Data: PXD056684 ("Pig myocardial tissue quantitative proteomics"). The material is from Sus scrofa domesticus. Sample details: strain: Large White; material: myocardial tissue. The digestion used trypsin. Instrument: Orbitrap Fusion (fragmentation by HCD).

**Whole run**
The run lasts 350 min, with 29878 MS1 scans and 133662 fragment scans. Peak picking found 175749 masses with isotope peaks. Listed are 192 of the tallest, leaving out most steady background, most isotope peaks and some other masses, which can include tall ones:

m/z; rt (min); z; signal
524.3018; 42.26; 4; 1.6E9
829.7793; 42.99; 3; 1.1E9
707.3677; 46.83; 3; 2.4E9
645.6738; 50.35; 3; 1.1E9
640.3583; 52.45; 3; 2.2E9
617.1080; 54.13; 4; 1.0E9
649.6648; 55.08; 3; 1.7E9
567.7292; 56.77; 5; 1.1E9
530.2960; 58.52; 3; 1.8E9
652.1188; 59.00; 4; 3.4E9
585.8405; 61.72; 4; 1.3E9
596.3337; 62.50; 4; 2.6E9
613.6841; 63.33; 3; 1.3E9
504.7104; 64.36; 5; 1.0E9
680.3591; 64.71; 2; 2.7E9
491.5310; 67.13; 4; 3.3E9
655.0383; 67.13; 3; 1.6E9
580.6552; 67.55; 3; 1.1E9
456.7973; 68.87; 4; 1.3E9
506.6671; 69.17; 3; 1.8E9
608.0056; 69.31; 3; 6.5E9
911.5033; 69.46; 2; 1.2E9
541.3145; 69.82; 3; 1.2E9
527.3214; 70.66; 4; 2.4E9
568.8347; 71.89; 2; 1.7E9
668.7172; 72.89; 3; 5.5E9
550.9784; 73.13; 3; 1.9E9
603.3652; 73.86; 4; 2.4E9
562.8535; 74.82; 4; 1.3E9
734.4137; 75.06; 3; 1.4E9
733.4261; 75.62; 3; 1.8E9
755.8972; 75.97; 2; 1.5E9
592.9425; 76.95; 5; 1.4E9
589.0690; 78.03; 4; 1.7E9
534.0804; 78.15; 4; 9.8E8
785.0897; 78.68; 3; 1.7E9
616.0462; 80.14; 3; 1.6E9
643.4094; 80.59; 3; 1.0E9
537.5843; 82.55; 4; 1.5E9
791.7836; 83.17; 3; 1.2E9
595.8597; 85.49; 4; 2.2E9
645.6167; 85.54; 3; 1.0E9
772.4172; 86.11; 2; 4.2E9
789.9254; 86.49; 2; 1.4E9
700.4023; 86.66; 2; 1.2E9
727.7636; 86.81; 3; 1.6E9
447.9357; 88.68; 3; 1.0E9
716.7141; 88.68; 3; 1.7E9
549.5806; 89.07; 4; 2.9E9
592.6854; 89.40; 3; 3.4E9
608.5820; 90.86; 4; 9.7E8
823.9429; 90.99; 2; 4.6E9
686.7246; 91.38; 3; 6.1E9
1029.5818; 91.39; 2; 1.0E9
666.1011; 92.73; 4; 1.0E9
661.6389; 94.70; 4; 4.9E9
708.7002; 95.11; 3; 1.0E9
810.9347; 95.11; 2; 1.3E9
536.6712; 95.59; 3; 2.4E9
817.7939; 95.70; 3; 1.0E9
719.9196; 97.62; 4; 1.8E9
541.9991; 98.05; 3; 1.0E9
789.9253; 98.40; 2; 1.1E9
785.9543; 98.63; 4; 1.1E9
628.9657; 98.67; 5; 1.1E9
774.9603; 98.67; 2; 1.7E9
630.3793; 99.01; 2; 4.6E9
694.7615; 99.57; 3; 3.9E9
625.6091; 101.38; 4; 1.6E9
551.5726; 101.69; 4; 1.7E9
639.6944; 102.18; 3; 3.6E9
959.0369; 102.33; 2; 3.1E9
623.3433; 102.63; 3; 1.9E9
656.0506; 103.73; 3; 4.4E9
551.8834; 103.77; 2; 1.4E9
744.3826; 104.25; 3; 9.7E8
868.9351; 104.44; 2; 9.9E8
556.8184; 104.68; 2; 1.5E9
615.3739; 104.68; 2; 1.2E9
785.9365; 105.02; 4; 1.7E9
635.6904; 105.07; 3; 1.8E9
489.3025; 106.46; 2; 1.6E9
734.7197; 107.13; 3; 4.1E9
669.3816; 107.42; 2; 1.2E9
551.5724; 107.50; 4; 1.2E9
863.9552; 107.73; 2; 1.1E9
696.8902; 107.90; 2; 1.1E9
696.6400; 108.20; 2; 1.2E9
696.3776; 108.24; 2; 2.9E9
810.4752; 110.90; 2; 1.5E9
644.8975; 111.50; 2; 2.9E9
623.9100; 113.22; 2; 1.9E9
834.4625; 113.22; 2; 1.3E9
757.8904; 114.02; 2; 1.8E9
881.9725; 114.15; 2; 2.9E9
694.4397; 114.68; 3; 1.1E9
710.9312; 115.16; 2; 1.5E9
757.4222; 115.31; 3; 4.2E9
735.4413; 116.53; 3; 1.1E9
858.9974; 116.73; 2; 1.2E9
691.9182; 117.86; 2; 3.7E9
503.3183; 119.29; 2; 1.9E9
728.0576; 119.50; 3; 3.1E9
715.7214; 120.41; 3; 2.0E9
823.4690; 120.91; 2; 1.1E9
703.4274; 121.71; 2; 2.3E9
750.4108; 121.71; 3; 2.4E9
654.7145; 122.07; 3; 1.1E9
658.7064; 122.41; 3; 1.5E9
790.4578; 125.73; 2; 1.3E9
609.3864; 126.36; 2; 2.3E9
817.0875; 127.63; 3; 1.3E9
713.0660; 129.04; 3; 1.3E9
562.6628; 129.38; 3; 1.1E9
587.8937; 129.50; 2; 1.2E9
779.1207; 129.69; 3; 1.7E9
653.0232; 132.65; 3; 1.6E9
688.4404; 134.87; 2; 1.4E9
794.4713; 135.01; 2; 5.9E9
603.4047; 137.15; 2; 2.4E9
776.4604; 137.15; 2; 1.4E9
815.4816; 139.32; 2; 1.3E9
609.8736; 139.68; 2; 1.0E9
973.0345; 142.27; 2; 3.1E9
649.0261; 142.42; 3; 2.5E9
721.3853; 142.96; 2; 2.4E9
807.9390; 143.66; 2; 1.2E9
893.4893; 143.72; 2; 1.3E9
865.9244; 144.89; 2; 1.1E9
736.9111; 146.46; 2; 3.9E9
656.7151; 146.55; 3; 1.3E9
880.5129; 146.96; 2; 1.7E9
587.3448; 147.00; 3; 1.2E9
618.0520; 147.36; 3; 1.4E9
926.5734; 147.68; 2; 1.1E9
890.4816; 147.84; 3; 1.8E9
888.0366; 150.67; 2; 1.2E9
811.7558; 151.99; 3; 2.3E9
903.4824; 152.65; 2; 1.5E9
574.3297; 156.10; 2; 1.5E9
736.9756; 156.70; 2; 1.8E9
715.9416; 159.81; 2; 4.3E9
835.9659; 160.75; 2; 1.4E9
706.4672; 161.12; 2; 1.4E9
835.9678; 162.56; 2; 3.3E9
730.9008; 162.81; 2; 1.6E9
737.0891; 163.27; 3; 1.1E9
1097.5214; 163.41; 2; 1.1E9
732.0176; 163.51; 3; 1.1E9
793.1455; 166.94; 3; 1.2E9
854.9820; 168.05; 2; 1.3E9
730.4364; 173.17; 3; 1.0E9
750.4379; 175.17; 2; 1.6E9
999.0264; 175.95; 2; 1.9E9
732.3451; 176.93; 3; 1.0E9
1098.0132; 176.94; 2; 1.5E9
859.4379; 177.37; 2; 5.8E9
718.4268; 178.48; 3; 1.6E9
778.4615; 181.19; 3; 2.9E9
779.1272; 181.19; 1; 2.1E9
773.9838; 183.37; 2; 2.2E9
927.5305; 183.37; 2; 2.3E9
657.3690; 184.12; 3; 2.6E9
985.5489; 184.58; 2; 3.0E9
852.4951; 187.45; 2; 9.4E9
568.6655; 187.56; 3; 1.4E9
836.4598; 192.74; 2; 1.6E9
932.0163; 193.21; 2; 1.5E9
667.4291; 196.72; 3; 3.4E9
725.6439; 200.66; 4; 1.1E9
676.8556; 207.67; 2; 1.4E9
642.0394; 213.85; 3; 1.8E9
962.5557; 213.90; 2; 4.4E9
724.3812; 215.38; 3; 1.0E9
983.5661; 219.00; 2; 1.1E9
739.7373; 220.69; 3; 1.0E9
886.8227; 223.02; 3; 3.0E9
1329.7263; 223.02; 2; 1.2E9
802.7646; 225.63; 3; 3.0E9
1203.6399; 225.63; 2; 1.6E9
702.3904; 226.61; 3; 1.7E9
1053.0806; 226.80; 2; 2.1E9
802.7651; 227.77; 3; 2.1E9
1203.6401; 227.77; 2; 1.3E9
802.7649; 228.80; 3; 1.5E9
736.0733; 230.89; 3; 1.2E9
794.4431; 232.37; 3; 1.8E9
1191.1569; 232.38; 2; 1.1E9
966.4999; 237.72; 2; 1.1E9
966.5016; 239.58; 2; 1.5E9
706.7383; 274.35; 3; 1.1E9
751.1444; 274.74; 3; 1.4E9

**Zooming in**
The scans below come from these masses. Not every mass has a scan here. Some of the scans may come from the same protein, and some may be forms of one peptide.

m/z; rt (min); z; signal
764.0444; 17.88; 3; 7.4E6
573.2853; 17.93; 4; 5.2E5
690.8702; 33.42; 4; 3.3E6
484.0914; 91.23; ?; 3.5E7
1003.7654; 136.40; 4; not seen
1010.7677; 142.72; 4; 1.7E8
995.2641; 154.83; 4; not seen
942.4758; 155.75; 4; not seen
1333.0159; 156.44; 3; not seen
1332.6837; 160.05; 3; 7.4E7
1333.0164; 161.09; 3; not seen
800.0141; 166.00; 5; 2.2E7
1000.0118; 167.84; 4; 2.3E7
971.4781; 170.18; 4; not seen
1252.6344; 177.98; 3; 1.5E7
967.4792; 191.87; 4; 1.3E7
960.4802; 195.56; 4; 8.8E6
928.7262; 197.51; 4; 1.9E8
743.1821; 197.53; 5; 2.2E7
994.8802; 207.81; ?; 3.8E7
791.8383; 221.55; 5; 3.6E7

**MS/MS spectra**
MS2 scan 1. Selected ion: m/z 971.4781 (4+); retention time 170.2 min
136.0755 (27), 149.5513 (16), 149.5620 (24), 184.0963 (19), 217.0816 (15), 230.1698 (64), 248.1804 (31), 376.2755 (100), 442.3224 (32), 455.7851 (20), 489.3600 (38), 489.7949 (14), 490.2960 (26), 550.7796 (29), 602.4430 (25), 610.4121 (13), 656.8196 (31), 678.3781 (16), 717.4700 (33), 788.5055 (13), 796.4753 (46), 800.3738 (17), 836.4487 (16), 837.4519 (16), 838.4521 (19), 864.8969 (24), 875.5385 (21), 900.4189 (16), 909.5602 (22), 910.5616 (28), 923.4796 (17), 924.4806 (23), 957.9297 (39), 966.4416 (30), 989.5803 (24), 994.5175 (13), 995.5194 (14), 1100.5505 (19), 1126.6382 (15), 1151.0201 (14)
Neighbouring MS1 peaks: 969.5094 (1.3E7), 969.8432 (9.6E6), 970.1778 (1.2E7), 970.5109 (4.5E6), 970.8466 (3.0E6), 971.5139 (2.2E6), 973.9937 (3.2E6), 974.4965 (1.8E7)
Proposed peptides:
1. [TMT6plex]-QREEQAEPDGTEEADK[Succinyl]SAYLM[Oxidation]GLNSADLLK[TMT6plex] (tentative)
Protein: Myosin-7 (MYH7, P79293), if the peptide is right
Fragment assignments: [(376.2755, "y1 +K[TMT6plex]"), (489.3600, "y2 +L"), (602.4430, "y3 +L"), (717.4700, "y4 +D"), (788.5055, "y5 +A"), (875.5385, "y6 +S"), (989.5803, "y7 +N"), (1100.5505, "b7"), (550.7796, "b7^2+"), (656.8196, "b9^2+ +PD"), (800.3738, "b12^2+ +GTE"), (864.8969, "b13^2+ +E"), (900.4189, "b14^2+ +A"), (957.9297, "b15^2+ +D"), (1151.0201, "b18^2+ +K[Succinyl]SA"), (136.0755, "immonium Y"), (230.1698, "tag ion")]

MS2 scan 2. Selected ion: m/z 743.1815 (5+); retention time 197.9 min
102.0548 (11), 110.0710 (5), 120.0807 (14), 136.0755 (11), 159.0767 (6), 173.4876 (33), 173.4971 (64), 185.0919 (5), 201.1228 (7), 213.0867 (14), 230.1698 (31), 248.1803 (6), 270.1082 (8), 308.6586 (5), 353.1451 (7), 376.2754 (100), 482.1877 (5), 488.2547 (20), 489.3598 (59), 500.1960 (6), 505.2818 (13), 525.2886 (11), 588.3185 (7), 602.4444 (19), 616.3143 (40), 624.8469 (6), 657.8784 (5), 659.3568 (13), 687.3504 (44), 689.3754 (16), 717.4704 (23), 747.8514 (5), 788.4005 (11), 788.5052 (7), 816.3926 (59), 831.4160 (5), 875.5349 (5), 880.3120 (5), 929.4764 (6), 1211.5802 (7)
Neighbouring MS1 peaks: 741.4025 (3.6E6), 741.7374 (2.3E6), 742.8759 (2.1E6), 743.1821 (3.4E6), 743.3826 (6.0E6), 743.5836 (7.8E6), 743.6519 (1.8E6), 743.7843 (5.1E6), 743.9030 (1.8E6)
Proposed peptides:
1. [TMT6plex]-EEQAEPDGTEEADK[TMT6plex]SAYLMGLNSADLLK[TMT6plex] (fairly confident)
Protein: Myosin-7 (MYH7, P79293)
Fragment assignments: [(376.2754, "y1 +K[TMT6plex]"), (489.3598, "y2 +L"), (602.4444, "y3 +L"), (717.4704, "y4 +D"), (788.5052, "y5 +A"), (875.5349, "y6 +S"), (488.2547, "b2 +[TMT6plex]-EE"), (616.3143, "b3 +Q"), (687.3504, "b4 +A"), (816.3926, "b5 +E"), (1211.5802, "b18^2+"), (588.3185, "a3"), (659.3568, "a4"), (788.4005, "a5"), (159.0767, "internal-GT"), (185.0919, "internal-PD-CO"), (213.0867, "internal-PD"), (270.1082, "internal-PDG"), (500.1960, "internal-PDGTE"), (102.0548, "immonium E"), (136.0755, "immonium Y"), (230.1698, "tag ion")]

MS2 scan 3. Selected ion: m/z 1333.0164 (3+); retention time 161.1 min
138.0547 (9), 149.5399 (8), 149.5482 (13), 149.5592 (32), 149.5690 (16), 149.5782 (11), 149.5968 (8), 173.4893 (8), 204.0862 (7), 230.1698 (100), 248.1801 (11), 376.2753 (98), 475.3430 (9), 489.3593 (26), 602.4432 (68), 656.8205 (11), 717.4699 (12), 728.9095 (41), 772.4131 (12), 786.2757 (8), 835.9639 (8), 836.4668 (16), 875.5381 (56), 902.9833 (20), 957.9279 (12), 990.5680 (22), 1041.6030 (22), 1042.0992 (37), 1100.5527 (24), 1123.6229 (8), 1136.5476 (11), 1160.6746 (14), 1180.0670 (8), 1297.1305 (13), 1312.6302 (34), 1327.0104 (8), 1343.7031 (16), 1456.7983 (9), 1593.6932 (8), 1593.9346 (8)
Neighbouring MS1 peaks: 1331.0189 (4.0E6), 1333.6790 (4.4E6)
Relative to scan 2, the neutral mass is about 285.16 Da heavier. Recurring here: scan 2's y1, y2, y3, y4 and y6.
Proposed peptides:
1. [TMT6plex]-QREEQAEPDGTEEADK[TMT6plex]SAYLMGLN[Deamidated]SADLLK[TMT6plex] (fairly confident)
Protein: Myosin-7 (MYH7, P79293)
Fragment assignments: [(376.2753, "y1 +K[TMT6plex]"), (489.3593, "y2 +L"), (602.4432, "y3 +L"), (717.4699, "y4 +D"), (875.5381, "y6 +SA"), (990.5680, "y7 +N[Deamidated]"), (1160.6746, "y9 +GL"), (1042.0992, "y15^2+"), (772.4131, "b4"), (1100.5527, "b7 +QAE"), (1312.6302, "b9 +PD"), (656.8205, "b9^2+"), (957.9279, "b15^2+"), (1136.5476, "b16^2+ +K[TMT6plex]"), (1180.0670, "b17^2+ +S"), (1297.1305, "b19^2+ +AY"), (1327.0104, "precursor-H2O^3+"), (230.1698, "tag ion")]

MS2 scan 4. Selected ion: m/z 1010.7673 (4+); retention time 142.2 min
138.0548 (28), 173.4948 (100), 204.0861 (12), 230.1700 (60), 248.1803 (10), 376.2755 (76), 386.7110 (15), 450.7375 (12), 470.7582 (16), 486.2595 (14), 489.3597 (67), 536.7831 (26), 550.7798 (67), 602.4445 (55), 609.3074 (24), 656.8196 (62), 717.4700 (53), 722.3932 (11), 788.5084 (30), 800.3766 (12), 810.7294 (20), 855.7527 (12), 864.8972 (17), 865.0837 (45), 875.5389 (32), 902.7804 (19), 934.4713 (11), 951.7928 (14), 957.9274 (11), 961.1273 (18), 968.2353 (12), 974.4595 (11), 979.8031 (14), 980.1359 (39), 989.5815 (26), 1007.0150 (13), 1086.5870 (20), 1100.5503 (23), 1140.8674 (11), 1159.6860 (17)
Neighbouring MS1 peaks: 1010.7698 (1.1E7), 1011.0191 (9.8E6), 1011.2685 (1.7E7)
Proposed peptides: unassigned

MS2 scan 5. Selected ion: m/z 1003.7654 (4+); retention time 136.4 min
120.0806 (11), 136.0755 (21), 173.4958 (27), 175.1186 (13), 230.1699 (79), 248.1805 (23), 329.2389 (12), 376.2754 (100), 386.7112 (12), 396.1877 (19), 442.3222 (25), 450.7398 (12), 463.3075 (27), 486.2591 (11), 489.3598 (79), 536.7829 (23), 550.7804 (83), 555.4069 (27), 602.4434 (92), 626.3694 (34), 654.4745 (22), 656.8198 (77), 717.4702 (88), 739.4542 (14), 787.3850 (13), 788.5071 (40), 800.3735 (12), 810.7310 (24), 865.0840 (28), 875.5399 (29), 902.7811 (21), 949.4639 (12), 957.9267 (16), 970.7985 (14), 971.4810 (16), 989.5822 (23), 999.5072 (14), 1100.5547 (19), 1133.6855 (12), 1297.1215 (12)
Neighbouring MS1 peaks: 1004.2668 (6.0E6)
Relative to scan 3, this peptide measures about 15.01 Da heavier. Recurring here: that scan's b9^2+, b15^2+, b19^2+, y1, y2, y3, y4 and y6.
Proposed peptides:
1. [TMT6plex]-QREEQAEPDGTEEADK[TMT6plex]SAYLM[Oxidation]GLNSADLLK[TMT6plex] (confident)
Protein: Myosin-7 (MYH7, P79293)
Fragment assignments: [(376.2754, "y1 +K[TMT6plex]"), (489.3598, "y2 +L"), (602.4434, "y3 +L"), (717.4702, "y4 +D"), (788.5071, "y5 +A"), (875.5399, "y6 +S"), (989.5822, "y7 +N"), (386.7112, "b4^2+"), (450.7398, "b5^2+ +Q"), (486.2591, "b6^2+ +A"), (1100.5547, "b7 +E"), (550.7804, "b7^2+"), (656.8198, "b9^2+ +PD"), (800.3735, "b12^2+ +GTE"), (957.9267, "b15^2+ +EAD"), (810.7310, "b18^3+ +K[TMT6plex]SA"), (1297.1215, "b19^2+ +Y"), (865.0840, "b19^3+"), (902.7811, "b20^3+ +L"), (970.7985, "b22^3+ +M[Oxidation]G"), (999.5072, "precursor-NH3^4+"), (136.0755, "immonium Y"), (230.1699, "tag ion")]

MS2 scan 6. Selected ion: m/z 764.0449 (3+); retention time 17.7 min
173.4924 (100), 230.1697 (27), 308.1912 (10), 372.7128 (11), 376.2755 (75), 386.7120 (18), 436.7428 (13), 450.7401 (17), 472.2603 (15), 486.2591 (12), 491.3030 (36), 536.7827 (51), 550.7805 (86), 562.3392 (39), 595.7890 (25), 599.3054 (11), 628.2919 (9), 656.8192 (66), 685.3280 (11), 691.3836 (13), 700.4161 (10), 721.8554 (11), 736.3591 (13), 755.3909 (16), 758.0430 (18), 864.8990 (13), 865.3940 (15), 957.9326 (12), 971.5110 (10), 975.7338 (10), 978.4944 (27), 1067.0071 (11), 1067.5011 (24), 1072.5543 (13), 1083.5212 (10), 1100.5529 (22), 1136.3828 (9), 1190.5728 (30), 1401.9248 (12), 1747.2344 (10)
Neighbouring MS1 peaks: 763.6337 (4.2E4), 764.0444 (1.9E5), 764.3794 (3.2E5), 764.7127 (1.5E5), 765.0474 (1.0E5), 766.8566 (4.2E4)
Compared with scan 3, the neutral mass is about 1706.91 Da lighter. Shared peaks include that scan's b7, b9^2+, b15^2+ and y1.
Proposed peptides:
1. [TMT6plex]-QREEQAEPDGTEEADK[TMT6plex] (confident)
Protein: Myosin-7 (MYH7, P79293)
Fragment assignments: [(376.2755, "y1 +K[TMT6plex]"), (491.3030, "y2 +D"), (562.3392, "y3 +A"), (691.3836, "y4 +E"), (978.4944, "y7 +GTE"), (1190.5728, "y9 +PD"), (595.7890, "y9^2+"), (386.7120, "b4^2+"), (450.7401, "b5^2+ +Q"), (971.5110, "b6 +A"), (486.2591, "b6^2+"), (1100.5529, "b7 +E"), (550.7805, "b7^2+"), (599.3054, "b8^2+ +P"), (656.8192, "b9^2+ +D"), (685.3280, "b10^2+ +G"), (864.8990, "b13^2+ +TEE"), (957.9326, "b15^2+ +AD"), (755.3909, "b4-NH3"), (1083.5212, "b7-NH3"), (1072.5543, "a7"), (758.0430, "precursor-H2O^3+"), (230.1697, "tag ion"), (865.3940, "b13^2+ 13C")]

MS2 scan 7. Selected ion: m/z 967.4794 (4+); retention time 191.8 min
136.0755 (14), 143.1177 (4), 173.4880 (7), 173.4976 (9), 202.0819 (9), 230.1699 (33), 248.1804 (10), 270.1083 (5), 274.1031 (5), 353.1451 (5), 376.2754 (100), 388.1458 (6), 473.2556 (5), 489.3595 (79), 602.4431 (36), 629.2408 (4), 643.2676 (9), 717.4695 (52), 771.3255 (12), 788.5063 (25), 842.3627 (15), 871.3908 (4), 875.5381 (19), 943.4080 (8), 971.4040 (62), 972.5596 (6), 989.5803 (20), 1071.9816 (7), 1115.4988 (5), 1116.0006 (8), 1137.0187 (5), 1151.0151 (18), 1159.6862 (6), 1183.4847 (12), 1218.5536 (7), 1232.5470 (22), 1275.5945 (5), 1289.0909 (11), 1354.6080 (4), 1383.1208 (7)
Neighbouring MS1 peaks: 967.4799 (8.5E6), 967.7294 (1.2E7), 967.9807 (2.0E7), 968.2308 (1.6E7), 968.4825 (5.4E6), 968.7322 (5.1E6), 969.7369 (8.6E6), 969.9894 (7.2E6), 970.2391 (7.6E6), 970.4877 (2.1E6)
Proposed peptides:
1. [TMT6plex]-QREEQAEPDGTEEADK[Succinyl]SAYLMGLNSADLLK[TMT6plex] (doubtful)
Protein: Myosin-7 (MYH7, P79293), if the peptide is right
Fragment assignments: [(376.2754, "y1 +K[TMT6plex]"), (489.3595, "y2 +L"), (602.4431, "y3 +L"), (717.4695, "y4 +D"), (788.5063, "y5 +A"), (875.5381, "y6 +S"), (989.5803, "y7 +N"), (1159.6862, "y9 +GL"), (1071.9816, "b16^2+"), (1115.4988, "b17^2+ +S"), (1151.0151, "b18^2+ +A"), (1232.5470, "b19^2+ +Y"), (1289.0909, "b20^2+ +L"), (1354.6080, "b21^2+ +M"), (1383.1208, "b22^2+ +G"), (972.5596, "y7-NH3"), (202.0819, "internal-NS"), (270.1083, "internal-PDG"), (274.1031, "internal-DGT"), (388.1458, "internal-NSAD"), (629.2408, "internal-PDGTEE"), (136.0755, "immonium Y"), (230.1699, "tag ion"), (1116.0006, "b17^2+ 13C")]

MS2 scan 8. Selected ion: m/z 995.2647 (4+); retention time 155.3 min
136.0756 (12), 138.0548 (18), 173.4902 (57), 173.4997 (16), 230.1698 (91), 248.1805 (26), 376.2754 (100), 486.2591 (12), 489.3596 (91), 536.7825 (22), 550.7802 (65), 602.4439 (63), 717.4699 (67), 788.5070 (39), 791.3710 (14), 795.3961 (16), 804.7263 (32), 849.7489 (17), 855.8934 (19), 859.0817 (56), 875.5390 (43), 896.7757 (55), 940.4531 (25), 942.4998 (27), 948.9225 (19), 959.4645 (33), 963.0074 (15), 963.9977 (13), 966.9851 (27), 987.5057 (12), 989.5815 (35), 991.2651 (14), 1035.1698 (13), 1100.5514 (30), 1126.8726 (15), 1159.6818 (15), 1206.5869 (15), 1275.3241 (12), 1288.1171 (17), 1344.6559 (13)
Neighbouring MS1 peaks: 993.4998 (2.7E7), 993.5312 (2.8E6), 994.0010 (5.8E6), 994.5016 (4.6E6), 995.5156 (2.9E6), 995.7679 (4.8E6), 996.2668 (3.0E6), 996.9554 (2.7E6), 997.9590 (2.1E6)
Relative to scan 3, the neutral mass is about 19.00 Da lighter. Recurring here: scan 3's b7, y1, y2, y3, y4 and y6.
Proposed peptides:
1. [TMT6plex]-QREEQAEPD[Dehydrated]GTEEADK[TMT6plex]SAYLMGLNSADLLK[TMT6plex] (tentative)
2. [TMT6plex]-QREEQAEPDGTE[Dehydrated]EADK[TMT6plex]SAYLMGLNSADLLK[TMT6plex] (doubtful)
The site of the modification is ambiguous.
Protein: Myosin-7 (MYH7, P79293)
Fragment assignments, assuming the first: [(376.2754, "y1 +K[TMT6plex]"), (489.3596, "y2 +L"), (602.4439, "y3 +L"), (717.4699, "y4 +D"), (788.5070, "y5 +A"), (875.5390, "y6 +S"), (989.5815, "y7 +N"), (1159.6818, "y9 +GL"), (486.2591, "b6^2+"), (1100.5514, "b7 +E"), (550.7802, "b7^2+"), (791.3710, "b12^2+"), (855.8934, "b13^2+ +E"), (948.9225, "b15^2+ +AD"), (1206.5869, "b18^2+ +K[TMT6plex]SA"), (804.7263, "b18^3+"), (1288.1171, "b19^2+ +Y"), (859.0817, "b19^3+"), (1344.6559, "b20^2+ +L"), (896.7757, "b20^3+"), (940.4531, "b21^3+ +M"), (959.4645, "b22^3+ +G"), (1035.1698, "b24^3+ +LN"), (136.0756, "immonium Y"), (230.1698, "tag ion")]

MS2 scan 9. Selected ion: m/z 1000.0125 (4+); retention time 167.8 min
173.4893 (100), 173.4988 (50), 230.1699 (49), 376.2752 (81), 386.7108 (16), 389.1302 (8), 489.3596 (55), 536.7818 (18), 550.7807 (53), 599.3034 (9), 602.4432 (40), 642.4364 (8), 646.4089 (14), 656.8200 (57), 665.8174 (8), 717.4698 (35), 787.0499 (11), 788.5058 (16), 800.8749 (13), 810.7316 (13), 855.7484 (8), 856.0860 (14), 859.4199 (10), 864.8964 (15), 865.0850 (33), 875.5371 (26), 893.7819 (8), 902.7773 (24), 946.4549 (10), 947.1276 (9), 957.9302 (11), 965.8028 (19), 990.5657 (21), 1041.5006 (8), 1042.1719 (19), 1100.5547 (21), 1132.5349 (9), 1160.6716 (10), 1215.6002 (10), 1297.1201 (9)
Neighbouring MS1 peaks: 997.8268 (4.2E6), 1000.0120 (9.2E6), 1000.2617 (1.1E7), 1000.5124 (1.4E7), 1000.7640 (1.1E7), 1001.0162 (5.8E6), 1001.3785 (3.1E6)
The same neutral mass as scan 3, in a different charge state, but 7 min later. Recurring here: scan 3's b19^2+, y1, y2, y3, y4, y6, y7 and y9.
Proposed peptides:
1. [TMT6plex]-QREEQAEPDGTEEADK[TMT6plex]SAYLMGLN[Deamidated]SADLLK[TMT6plex] (confident)
Protein: Myosin-7 (MYH7, P79293)
Fragment assignments: [(376.2752, "y1 +K[TMT6plex]"), (489.3596, "y2 +L"), (602.4432, "y3 +L"), (717.4698, "y4 +D"), (788.5058, "y5 +A"), (875.5371, "y6 +S"), (990.5657, "y7 +N[Deamidated]"), (1160.6716, "y9 +GL"), (386.7108, "b4^2+"), (1100.5547, "b7 +QAE"), (550.7807, "b7^2+"), (599.3034, "b8^2+ +P"), (656.8200, "b9^2+ +D"), (864.8964, "b13^2+"), (957.9302, "b15^2+ +AD"), (787.0499, "b17^3+ +K[TMT6plex]S"), (1215.6002, "b18^2+ +A"), (810.7316, "b18^3+"), (1297.1201, "b19^2+ +Y"), (865.0850, "b19^3+"), (902.7773, "b20^3+ +L"), (946.4549, "b21^3+ +M"), (1041.5006, "b24^3+ +GLN[Deamidated]"), (1132.5349, "b27^3+ +SAD"), (389.1302, "internal-N[Deamidated]SAD"), (230.1699, "tag ion")]

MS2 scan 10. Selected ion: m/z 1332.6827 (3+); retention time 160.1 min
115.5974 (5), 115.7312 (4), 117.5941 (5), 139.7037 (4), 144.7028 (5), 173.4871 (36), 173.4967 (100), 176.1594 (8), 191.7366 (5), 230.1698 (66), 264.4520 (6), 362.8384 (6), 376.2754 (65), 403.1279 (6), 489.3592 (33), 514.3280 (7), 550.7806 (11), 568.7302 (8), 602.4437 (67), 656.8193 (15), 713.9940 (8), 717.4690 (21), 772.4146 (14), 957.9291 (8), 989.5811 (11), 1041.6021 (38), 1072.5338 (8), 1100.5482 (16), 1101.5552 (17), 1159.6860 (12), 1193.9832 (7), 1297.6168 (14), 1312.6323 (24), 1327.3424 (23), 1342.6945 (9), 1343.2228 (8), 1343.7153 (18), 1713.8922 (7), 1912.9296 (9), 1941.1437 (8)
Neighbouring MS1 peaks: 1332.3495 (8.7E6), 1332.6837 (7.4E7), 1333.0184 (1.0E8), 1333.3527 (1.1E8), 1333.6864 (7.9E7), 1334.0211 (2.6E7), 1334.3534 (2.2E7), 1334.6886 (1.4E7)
Against scan 9, the neutral mass is about 0.99 Da lighter. Recurring here: scan 9's b7, b7^2+, b9^2+, b15^2+, y1, y2, y3 and y4. Moved by the same mass: scan 9's y7 to 989.5811, y9 to 1159.6860.
Proposed peptides:
1. [TMT6plex]-QREEQAEPDGTEEADK[TMT6plex]SAYLMGLNSADLLK[TMT6plex] (fairly confident)
Protein: Myosin-7 (MYH7, P79293)
Fragment assignments: [(376.2754, "y1 +K[TMT6plex]"), (489.3592, "y2 +L"), (602.4437, "y3 +L"), (717.4690, "y4 +D"), (989.5811, "y7 +NSA"), (1159.6860, "y9 +GL"), (1041.6021, "y15^2+"), (514.3280, "b2 +[TMT6plex]-QR"), (772.4146, "b4 +EE"), (1100.5482, "b7 +QAE"), (550.7806, "b7^2+"), (1312.6323, "b9 +PD"), (656.8193, "b9^2+"), (957.9291, "b15^2+"), (230.1698, "tag ion"), (1101.5552, "b7 13C")]

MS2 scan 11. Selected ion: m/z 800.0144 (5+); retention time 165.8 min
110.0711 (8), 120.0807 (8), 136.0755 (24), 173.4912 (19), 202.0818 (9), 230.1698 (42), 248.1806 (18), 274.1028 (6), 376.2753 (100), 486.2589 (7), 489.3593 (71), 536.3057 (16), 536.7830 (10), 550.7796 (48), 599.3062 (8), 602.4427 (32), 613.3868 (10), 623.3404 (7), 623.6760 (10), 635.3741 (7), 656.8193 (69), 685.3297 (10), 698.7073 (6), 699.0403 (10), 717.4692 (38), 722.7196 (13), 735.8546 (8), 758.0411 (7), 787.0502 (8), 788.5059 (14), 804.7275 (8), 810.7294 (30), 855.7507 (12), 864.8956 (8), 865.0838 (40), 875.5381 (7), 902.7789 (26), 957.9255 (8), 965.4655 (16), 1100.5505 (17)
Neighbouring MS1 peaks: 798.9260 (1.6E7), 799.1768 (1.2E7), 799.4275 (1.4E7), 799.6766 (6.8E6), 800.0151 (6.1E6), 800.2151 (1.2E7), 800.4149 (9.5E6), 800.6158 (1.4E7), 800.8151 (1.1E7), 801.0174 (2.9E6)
Same neutral mass as scan 10, at another charge, but 6 min later. Recurring here: scan 10's b7, b7^2+, b9^2+, b15^2+, y1, y2, y3 and y4.
Proposed peptides:
1. [TMT6plex]-QREEQAEPDGTEEADK[TMT6plex]SAYLMGLNSADLLK[TMT6plex] (confident)
Protein: Myosin-7 (MYH7, P79293)
Fragment assignments: [(376.2753, "y1 +K[TMT6plex]"), (489.3593, "y2 +L"), (602.4427, "y3 +L"), (717.4692, "y4 +D"), (788.5059, "y5 +A"), (875.5381, "y6 +S"), (486.2589, "b6^2+"), (1100.5505, "b7 +E"), (550.7796, "b7^2+"), (599.3062, "b8^2+ +P"), (656.8193, "b9^2+ +D"), (685.3297, "b10^2+ +G"), (735.8546, "b11^2+ +T"), (864.8956, "b13^2+ +EE"), (957.9255, "b15^2+ +AD"), (758.0411, "b16^3+ +K[TMT6plex]"), (787.0502, "b17^3+ +S"), (810.7294, "b18^3+ +A"), (865.0838, "b19^3+ +Y"), (902.7789, "b20^3+ +L"), (965.4655, "b22^3+ +MG"), (202.0818, "internal-NS"), (274.1028, "internal-DGT"), (136.0755, "immonium Y"), (230.1698, "tag ion")]

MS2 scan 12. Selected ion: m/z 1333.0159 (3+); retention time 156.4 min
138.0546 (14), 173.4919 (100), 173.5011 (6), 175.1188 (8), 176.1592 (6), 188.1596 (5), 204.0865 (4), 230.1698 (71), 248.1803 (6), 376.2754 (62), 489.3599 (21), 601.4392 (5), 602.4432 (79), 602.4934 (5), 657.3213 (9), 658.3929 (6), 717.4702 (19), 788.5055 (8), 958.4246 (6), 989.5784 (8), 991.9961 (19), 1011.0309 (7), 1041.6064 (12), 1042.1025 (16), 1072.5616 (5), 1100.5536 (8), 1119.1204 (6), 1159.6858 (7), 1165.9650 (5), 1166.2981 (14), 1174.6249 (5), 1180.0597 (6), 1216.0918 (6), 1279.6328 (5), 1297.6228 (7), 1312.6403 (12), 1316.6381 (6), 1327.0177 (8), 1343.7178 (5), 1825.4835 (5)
Proposed peptides:
1. [TMT6plex]-QREEQAEPDGTEEADK[TMT6plex]SAYLMGLNSADLLK[TMT6plex] picked at isotope +1 (tentative)
Protein: Myosin-7 (MYH7, P79293), if the peptide is right
Fragment assignments: [(376.2754, "y1 +K[TMT6plex]"), (489.3599, "y2 +L"), (602.4432, "y3 +L"), (717.4702, "y4 +D"), (788.5055, "y5 +A"), (989.5784, "y7 +NS"), (1159.6858, "y9 +GL"), (1041.6064, "y15^2+"), (1100.5536, "b7"), (1312.6403, "b9 +PD"), (1072.5616, "a7"), (1327.0177, "precursor-NH3^3+"), (230.1698, "tag ion"), (1042.1025, "y15^2+ 13C")]

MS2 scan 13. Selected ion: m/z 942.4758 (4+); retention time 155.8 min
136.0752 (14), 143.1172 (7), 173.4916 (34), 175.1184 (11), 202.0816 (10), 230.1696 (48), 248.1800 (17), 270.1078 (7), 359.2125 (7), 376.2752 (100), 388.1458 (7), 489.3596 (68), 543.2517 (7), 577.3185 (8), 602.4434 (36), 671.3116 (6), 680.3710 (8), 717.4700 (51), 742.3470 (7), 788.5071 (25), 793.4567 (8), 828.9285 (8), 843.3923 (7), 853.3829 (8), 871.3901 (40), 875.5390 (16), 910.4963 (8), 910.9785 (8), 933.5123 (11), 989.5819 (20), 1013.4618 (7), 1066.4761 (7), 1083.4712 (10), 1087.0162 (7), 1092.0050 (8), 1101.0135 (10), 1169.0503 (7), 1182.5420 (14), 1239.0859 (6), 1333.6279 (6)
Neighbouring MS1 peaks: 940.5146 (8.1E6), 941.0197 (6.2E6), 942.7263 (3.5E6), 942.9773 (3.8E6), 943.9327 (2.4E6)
Relative to scan 10, this peptide measures about 229.15 Da lighter. Shared peaks include scan 10's y1, y2, y3, y4 and y7. Shifted by that mass: that scan's b4 to 543.2517, b7 to 871.3901, b9 to 1083.4712.
Proposed peptides:
1. QREEQAEPDGTEEADK[TMT6plex]SAYLMGLNSADLLK[TMT6plex] (confident)
Protein: Myosin-7 (MYH7, P79293)
Fragment assignments: [(376.2752, "y1 +K[TMT6plex]"), (489.3596, "y2 +L"), (602.4434, "y3 +L"), (717.4700, "y4 +D"), (788.5071, "y5 +A"), (875.5390, "y6 +S"), (989.5819, "y7 +N"), (543.2517, "b4"), (671.3116, "b5 +Q"), (742.3470, "b6 +A"), (871.3901, "b7 +E"), (1083.4712, "b9 +PD"), (1101.0135, "b18^2+"), (1182.5420, "b19^2+ +Y"), (1239.0859, "b20^2+ +L"), (853.3829, "b7-H2O"), (1013.4618, "b16-NH3^2+"), (1092.0050, "b18-H2O^2+"), (843.3923, "a7"), (202.0816, "internal-NS"), (270.1078, "internal-PDG"), (388.1458, "internal-NSAD"), (136.0752, "immonium Y"), (230.1696, "tag ion")]

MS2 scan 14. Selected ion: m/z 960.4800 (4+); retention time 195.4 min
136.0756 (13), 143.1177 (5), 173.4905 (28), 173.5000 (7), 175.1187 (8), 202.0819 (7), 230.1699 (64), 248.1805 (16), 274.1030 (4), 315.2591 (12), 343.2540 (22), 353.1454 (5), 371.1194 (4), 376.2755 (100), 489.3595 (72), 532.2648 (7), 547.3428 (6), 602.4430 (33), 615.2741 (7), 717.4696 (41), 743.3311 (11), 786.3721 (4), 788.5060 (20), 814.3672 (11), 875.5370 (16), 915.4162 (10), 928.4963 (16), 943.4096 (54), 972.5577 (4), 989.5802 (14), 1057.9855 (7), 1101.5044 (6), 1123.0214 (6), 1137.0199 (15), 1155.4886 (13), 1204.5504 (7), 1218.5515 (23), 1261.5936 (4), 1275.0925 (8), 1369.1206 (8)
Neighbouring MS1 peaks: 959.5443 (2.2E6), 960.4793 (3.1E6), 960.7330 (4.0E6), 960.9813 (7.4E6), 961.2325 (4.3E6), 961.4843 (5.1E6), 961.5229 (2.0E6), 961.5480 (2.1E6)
Proposed peptides:
1. [TMT6plex]-QREEQAEPDGTEEADK[Lactyl]SAYLMGLNSADLLK[TMT6plex] (doubtful)
Protein: Myosin-7 (MYH7, P79293), if the peptide is right
Fragment assignments: [(376.2755, "y1 +K[TMT6plex]"), (489.3595, "y2 +L"), (602.4430, "y3 +L"), (717.4696, "y4 +D"), (788.5060, "y5 +A"), (875.5370, "y6 +S"), (989.5802, "y7 +N"), (1057.9855, "b16^2+"), (1101.5044, "b17^2+ +S"), (1137.0199, "b18^2+ +A"), (1218.5515, "b19^2+ +Y"), (1275.0925, "b20^2+ +L"), (1369.1206, "b22^2+ +MG"), (972.5577, "y7-NH3"), (202.0819, "internal-NS"), (274.1030, "internal-DGT"), (136.0756, "immonium Y"), (230.1699, "tag ion")]

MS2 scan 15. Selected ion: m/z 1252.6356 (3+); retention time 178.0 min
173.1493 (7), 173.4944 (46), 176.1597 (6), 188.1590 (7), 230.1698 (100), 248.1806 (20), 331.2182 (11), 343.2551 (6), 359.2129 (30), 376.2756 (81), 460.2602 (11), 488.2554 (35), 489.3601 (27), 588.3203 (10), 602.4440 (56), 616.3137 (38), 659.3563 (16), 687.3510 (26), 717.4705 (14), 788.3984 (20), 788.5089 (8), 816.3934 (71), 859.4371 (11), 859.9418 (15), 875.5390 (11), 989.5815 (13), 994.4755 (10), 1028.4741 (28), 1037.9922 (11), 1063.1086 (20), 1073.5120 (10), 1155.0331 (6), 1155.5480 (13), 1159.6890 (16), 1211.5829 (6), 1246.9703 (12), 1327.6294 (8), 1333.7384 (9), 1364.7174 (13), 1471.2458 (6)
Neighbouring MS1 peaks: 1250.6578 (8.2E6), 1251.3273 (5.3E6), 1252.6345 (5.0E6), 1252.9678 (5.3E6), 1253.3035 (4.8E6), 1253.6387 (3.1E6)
Proposed peptides: no reliable match

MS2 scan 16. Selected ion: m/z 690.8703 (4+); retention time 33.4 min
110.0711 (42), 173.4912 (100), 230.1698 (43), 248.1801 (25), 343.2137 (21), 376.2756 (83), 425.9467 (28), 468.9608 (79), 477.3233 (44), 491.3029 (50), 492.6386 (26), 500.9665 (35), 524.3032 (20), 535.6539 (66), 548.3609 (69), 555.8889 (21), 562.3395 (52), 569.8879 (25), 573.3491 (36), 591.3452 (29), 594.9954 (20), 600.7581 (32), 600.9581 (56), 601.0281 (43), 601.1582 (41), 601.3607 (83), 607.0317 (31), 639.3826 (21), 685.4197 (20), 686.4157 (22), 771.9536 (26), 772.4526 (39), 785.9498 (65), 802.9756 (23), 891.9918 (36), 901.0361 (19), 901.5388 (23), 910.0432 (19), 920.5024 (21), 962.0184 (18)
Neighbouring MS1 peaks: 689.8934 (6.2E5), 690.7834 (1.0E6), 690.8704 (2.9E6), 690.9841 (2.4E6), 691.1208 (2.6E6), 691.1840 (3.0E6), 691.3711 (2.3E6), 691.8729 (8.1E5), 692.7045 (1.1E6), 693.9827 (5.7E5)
Compared with scan 6, the neutral mass is about 470.34 Da heavier. Recurring here: that scan's y1, y2 and y3. Moved by the same mass, divided by the ion's charge: scan 6's b7^2+ to 785.9498 (b9^2+ here), b9^2+ to 891.9918 (b11^2+ here), b10^2+ to 920.5024 (b12^2+ here).
Proposed peptides:
1. [TMT6plex]-LK[TMT6plex]QREEQAEPDGTEEADK[TMT6plex] (fairly confident)
Protein: Myosin-7 (MYH7, P79293)
Fragment assignments: [(376.2756, "y1 +K[TMT6plex]"), (491.3029, "y2 +D"), (562.3395, "y3 +A"), (785.9498, "b9^2+"), (524.3032, "b9^3+"), (891.9918, "b11^2+ +PD"), (594.9954, "b11^3+"), (920.5024, "b12^2+ +G"), (548.3609, "b5-H2O^2+"), (962.0184, "b13-H2O^2+"), (230.1698, "tag ion")]

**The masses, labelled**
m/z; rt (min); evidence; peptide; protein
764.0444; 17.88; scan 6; [TMT6plex]-QREEQAEPDGTEEADK[TMT6plex]; MYH7
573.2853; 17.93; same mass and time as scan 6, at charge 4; [TMT6plex]-QREEQAEPDGTEEADK[TMT6plex]; MYH7
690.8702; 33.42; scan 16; [TMT6plex]-LK[TMT6plex]QREEQAEPDGTEEADK[TMT6plex]; MYH7
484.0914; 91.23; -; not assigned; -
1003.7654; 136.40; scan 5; [TMT6plex]-QREEQAEPDGTEEADK[TMT6plex]SAYLM[Oxidation]GLNSADLLK[TMT6plex]; MYH7
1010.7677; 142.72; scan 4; not assigned; -
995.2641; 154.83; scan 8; [TMT6plex]-QREEQAEPD[Dehydrated]GTEEADK[TMT6plex]SAYLMGLNSADLLK[TMT6plex] (site uncertain); MYH7
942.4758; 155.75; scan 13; QREEQAEPDGTEEADK[TMT6plex]SAYLMGLNSADLLK[TMT6plex]; MYH7
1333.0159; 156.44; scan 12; [TMT6plex]-QREEQAEPDGTEEADK[TMT6plex]SAYLMGLNSADLLK[TMT6plex] picked at isotope +1 (only a guess); MYH7, if the peptide is right
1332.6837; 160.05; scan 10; [TMT6plex]-QREEQAEPDGTEEADK[TMT6plex]SAYLMGLNSADLLK[TMT6plex]; MYH7
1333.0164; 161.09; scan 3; [TMT6plex]-QREEQAEPDGTEEADK[TMT6plex]SAYLMGLN[Deamidated]SADLLK[TMT6plex]; MYH7
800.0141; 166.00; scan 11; [TMT6plex]-QREEQAEPDGTEEADK[TMT6plex]SAYLMGLNSADLLK[TMT6plex]; MYH7
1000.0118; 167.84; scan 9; [TMT6plex]-QREEQAEPDGTEEADK[TMT6plex]SAYLMGLN[Deamidated]SADLLK[TMT6plex]; MYH7
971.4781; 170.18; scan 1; [TMT6plex]-QREEQAEPDGTEEADK[Succinyl]SAYLM[Oxidation]GLNSADLLK[TMT6plex] (only a guess); MYH7, if the peptide is right
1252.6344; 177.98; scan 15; not assigned; -
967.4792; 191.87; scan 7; [TMT6plex]-QREEQAEPDGTEEADK[Succinyl]SAYLMGLNSADLLK[TMT6plex] (only a guess); MYH7, if the peptide is right
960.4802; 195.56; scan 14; [TMT6plex]-QREEQAEPDGTEEADK[Lactyl]SAYLMGLNSADLLK[TMT6plex] (only a guess); MYH7, if the peptide is right
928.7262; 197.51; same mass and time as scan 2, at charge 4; [TMT6plex]-EEQAEPDGTEEADK[TMT6plex]SAYLMGLNSADLLK[TMT6plex]; MYH7
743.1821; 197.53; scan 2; [TMT6plex]-EEQAEPDGTEEADK[TMT6plex]SAYLMGLNSADLLK[TMT6plex]; MYH7
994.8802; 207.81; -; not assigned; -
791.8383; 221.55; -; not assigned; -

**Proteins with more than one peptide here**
- Scans 2, 3, 5, 6, 8, 9, 10, 11, 13 and 16: 4 peptides of Myosin-7 (MYH7, P79293). These scans cover residues 366-397 of its 1935 residues. Scans 1, 7, 12 and 14 may belong here too.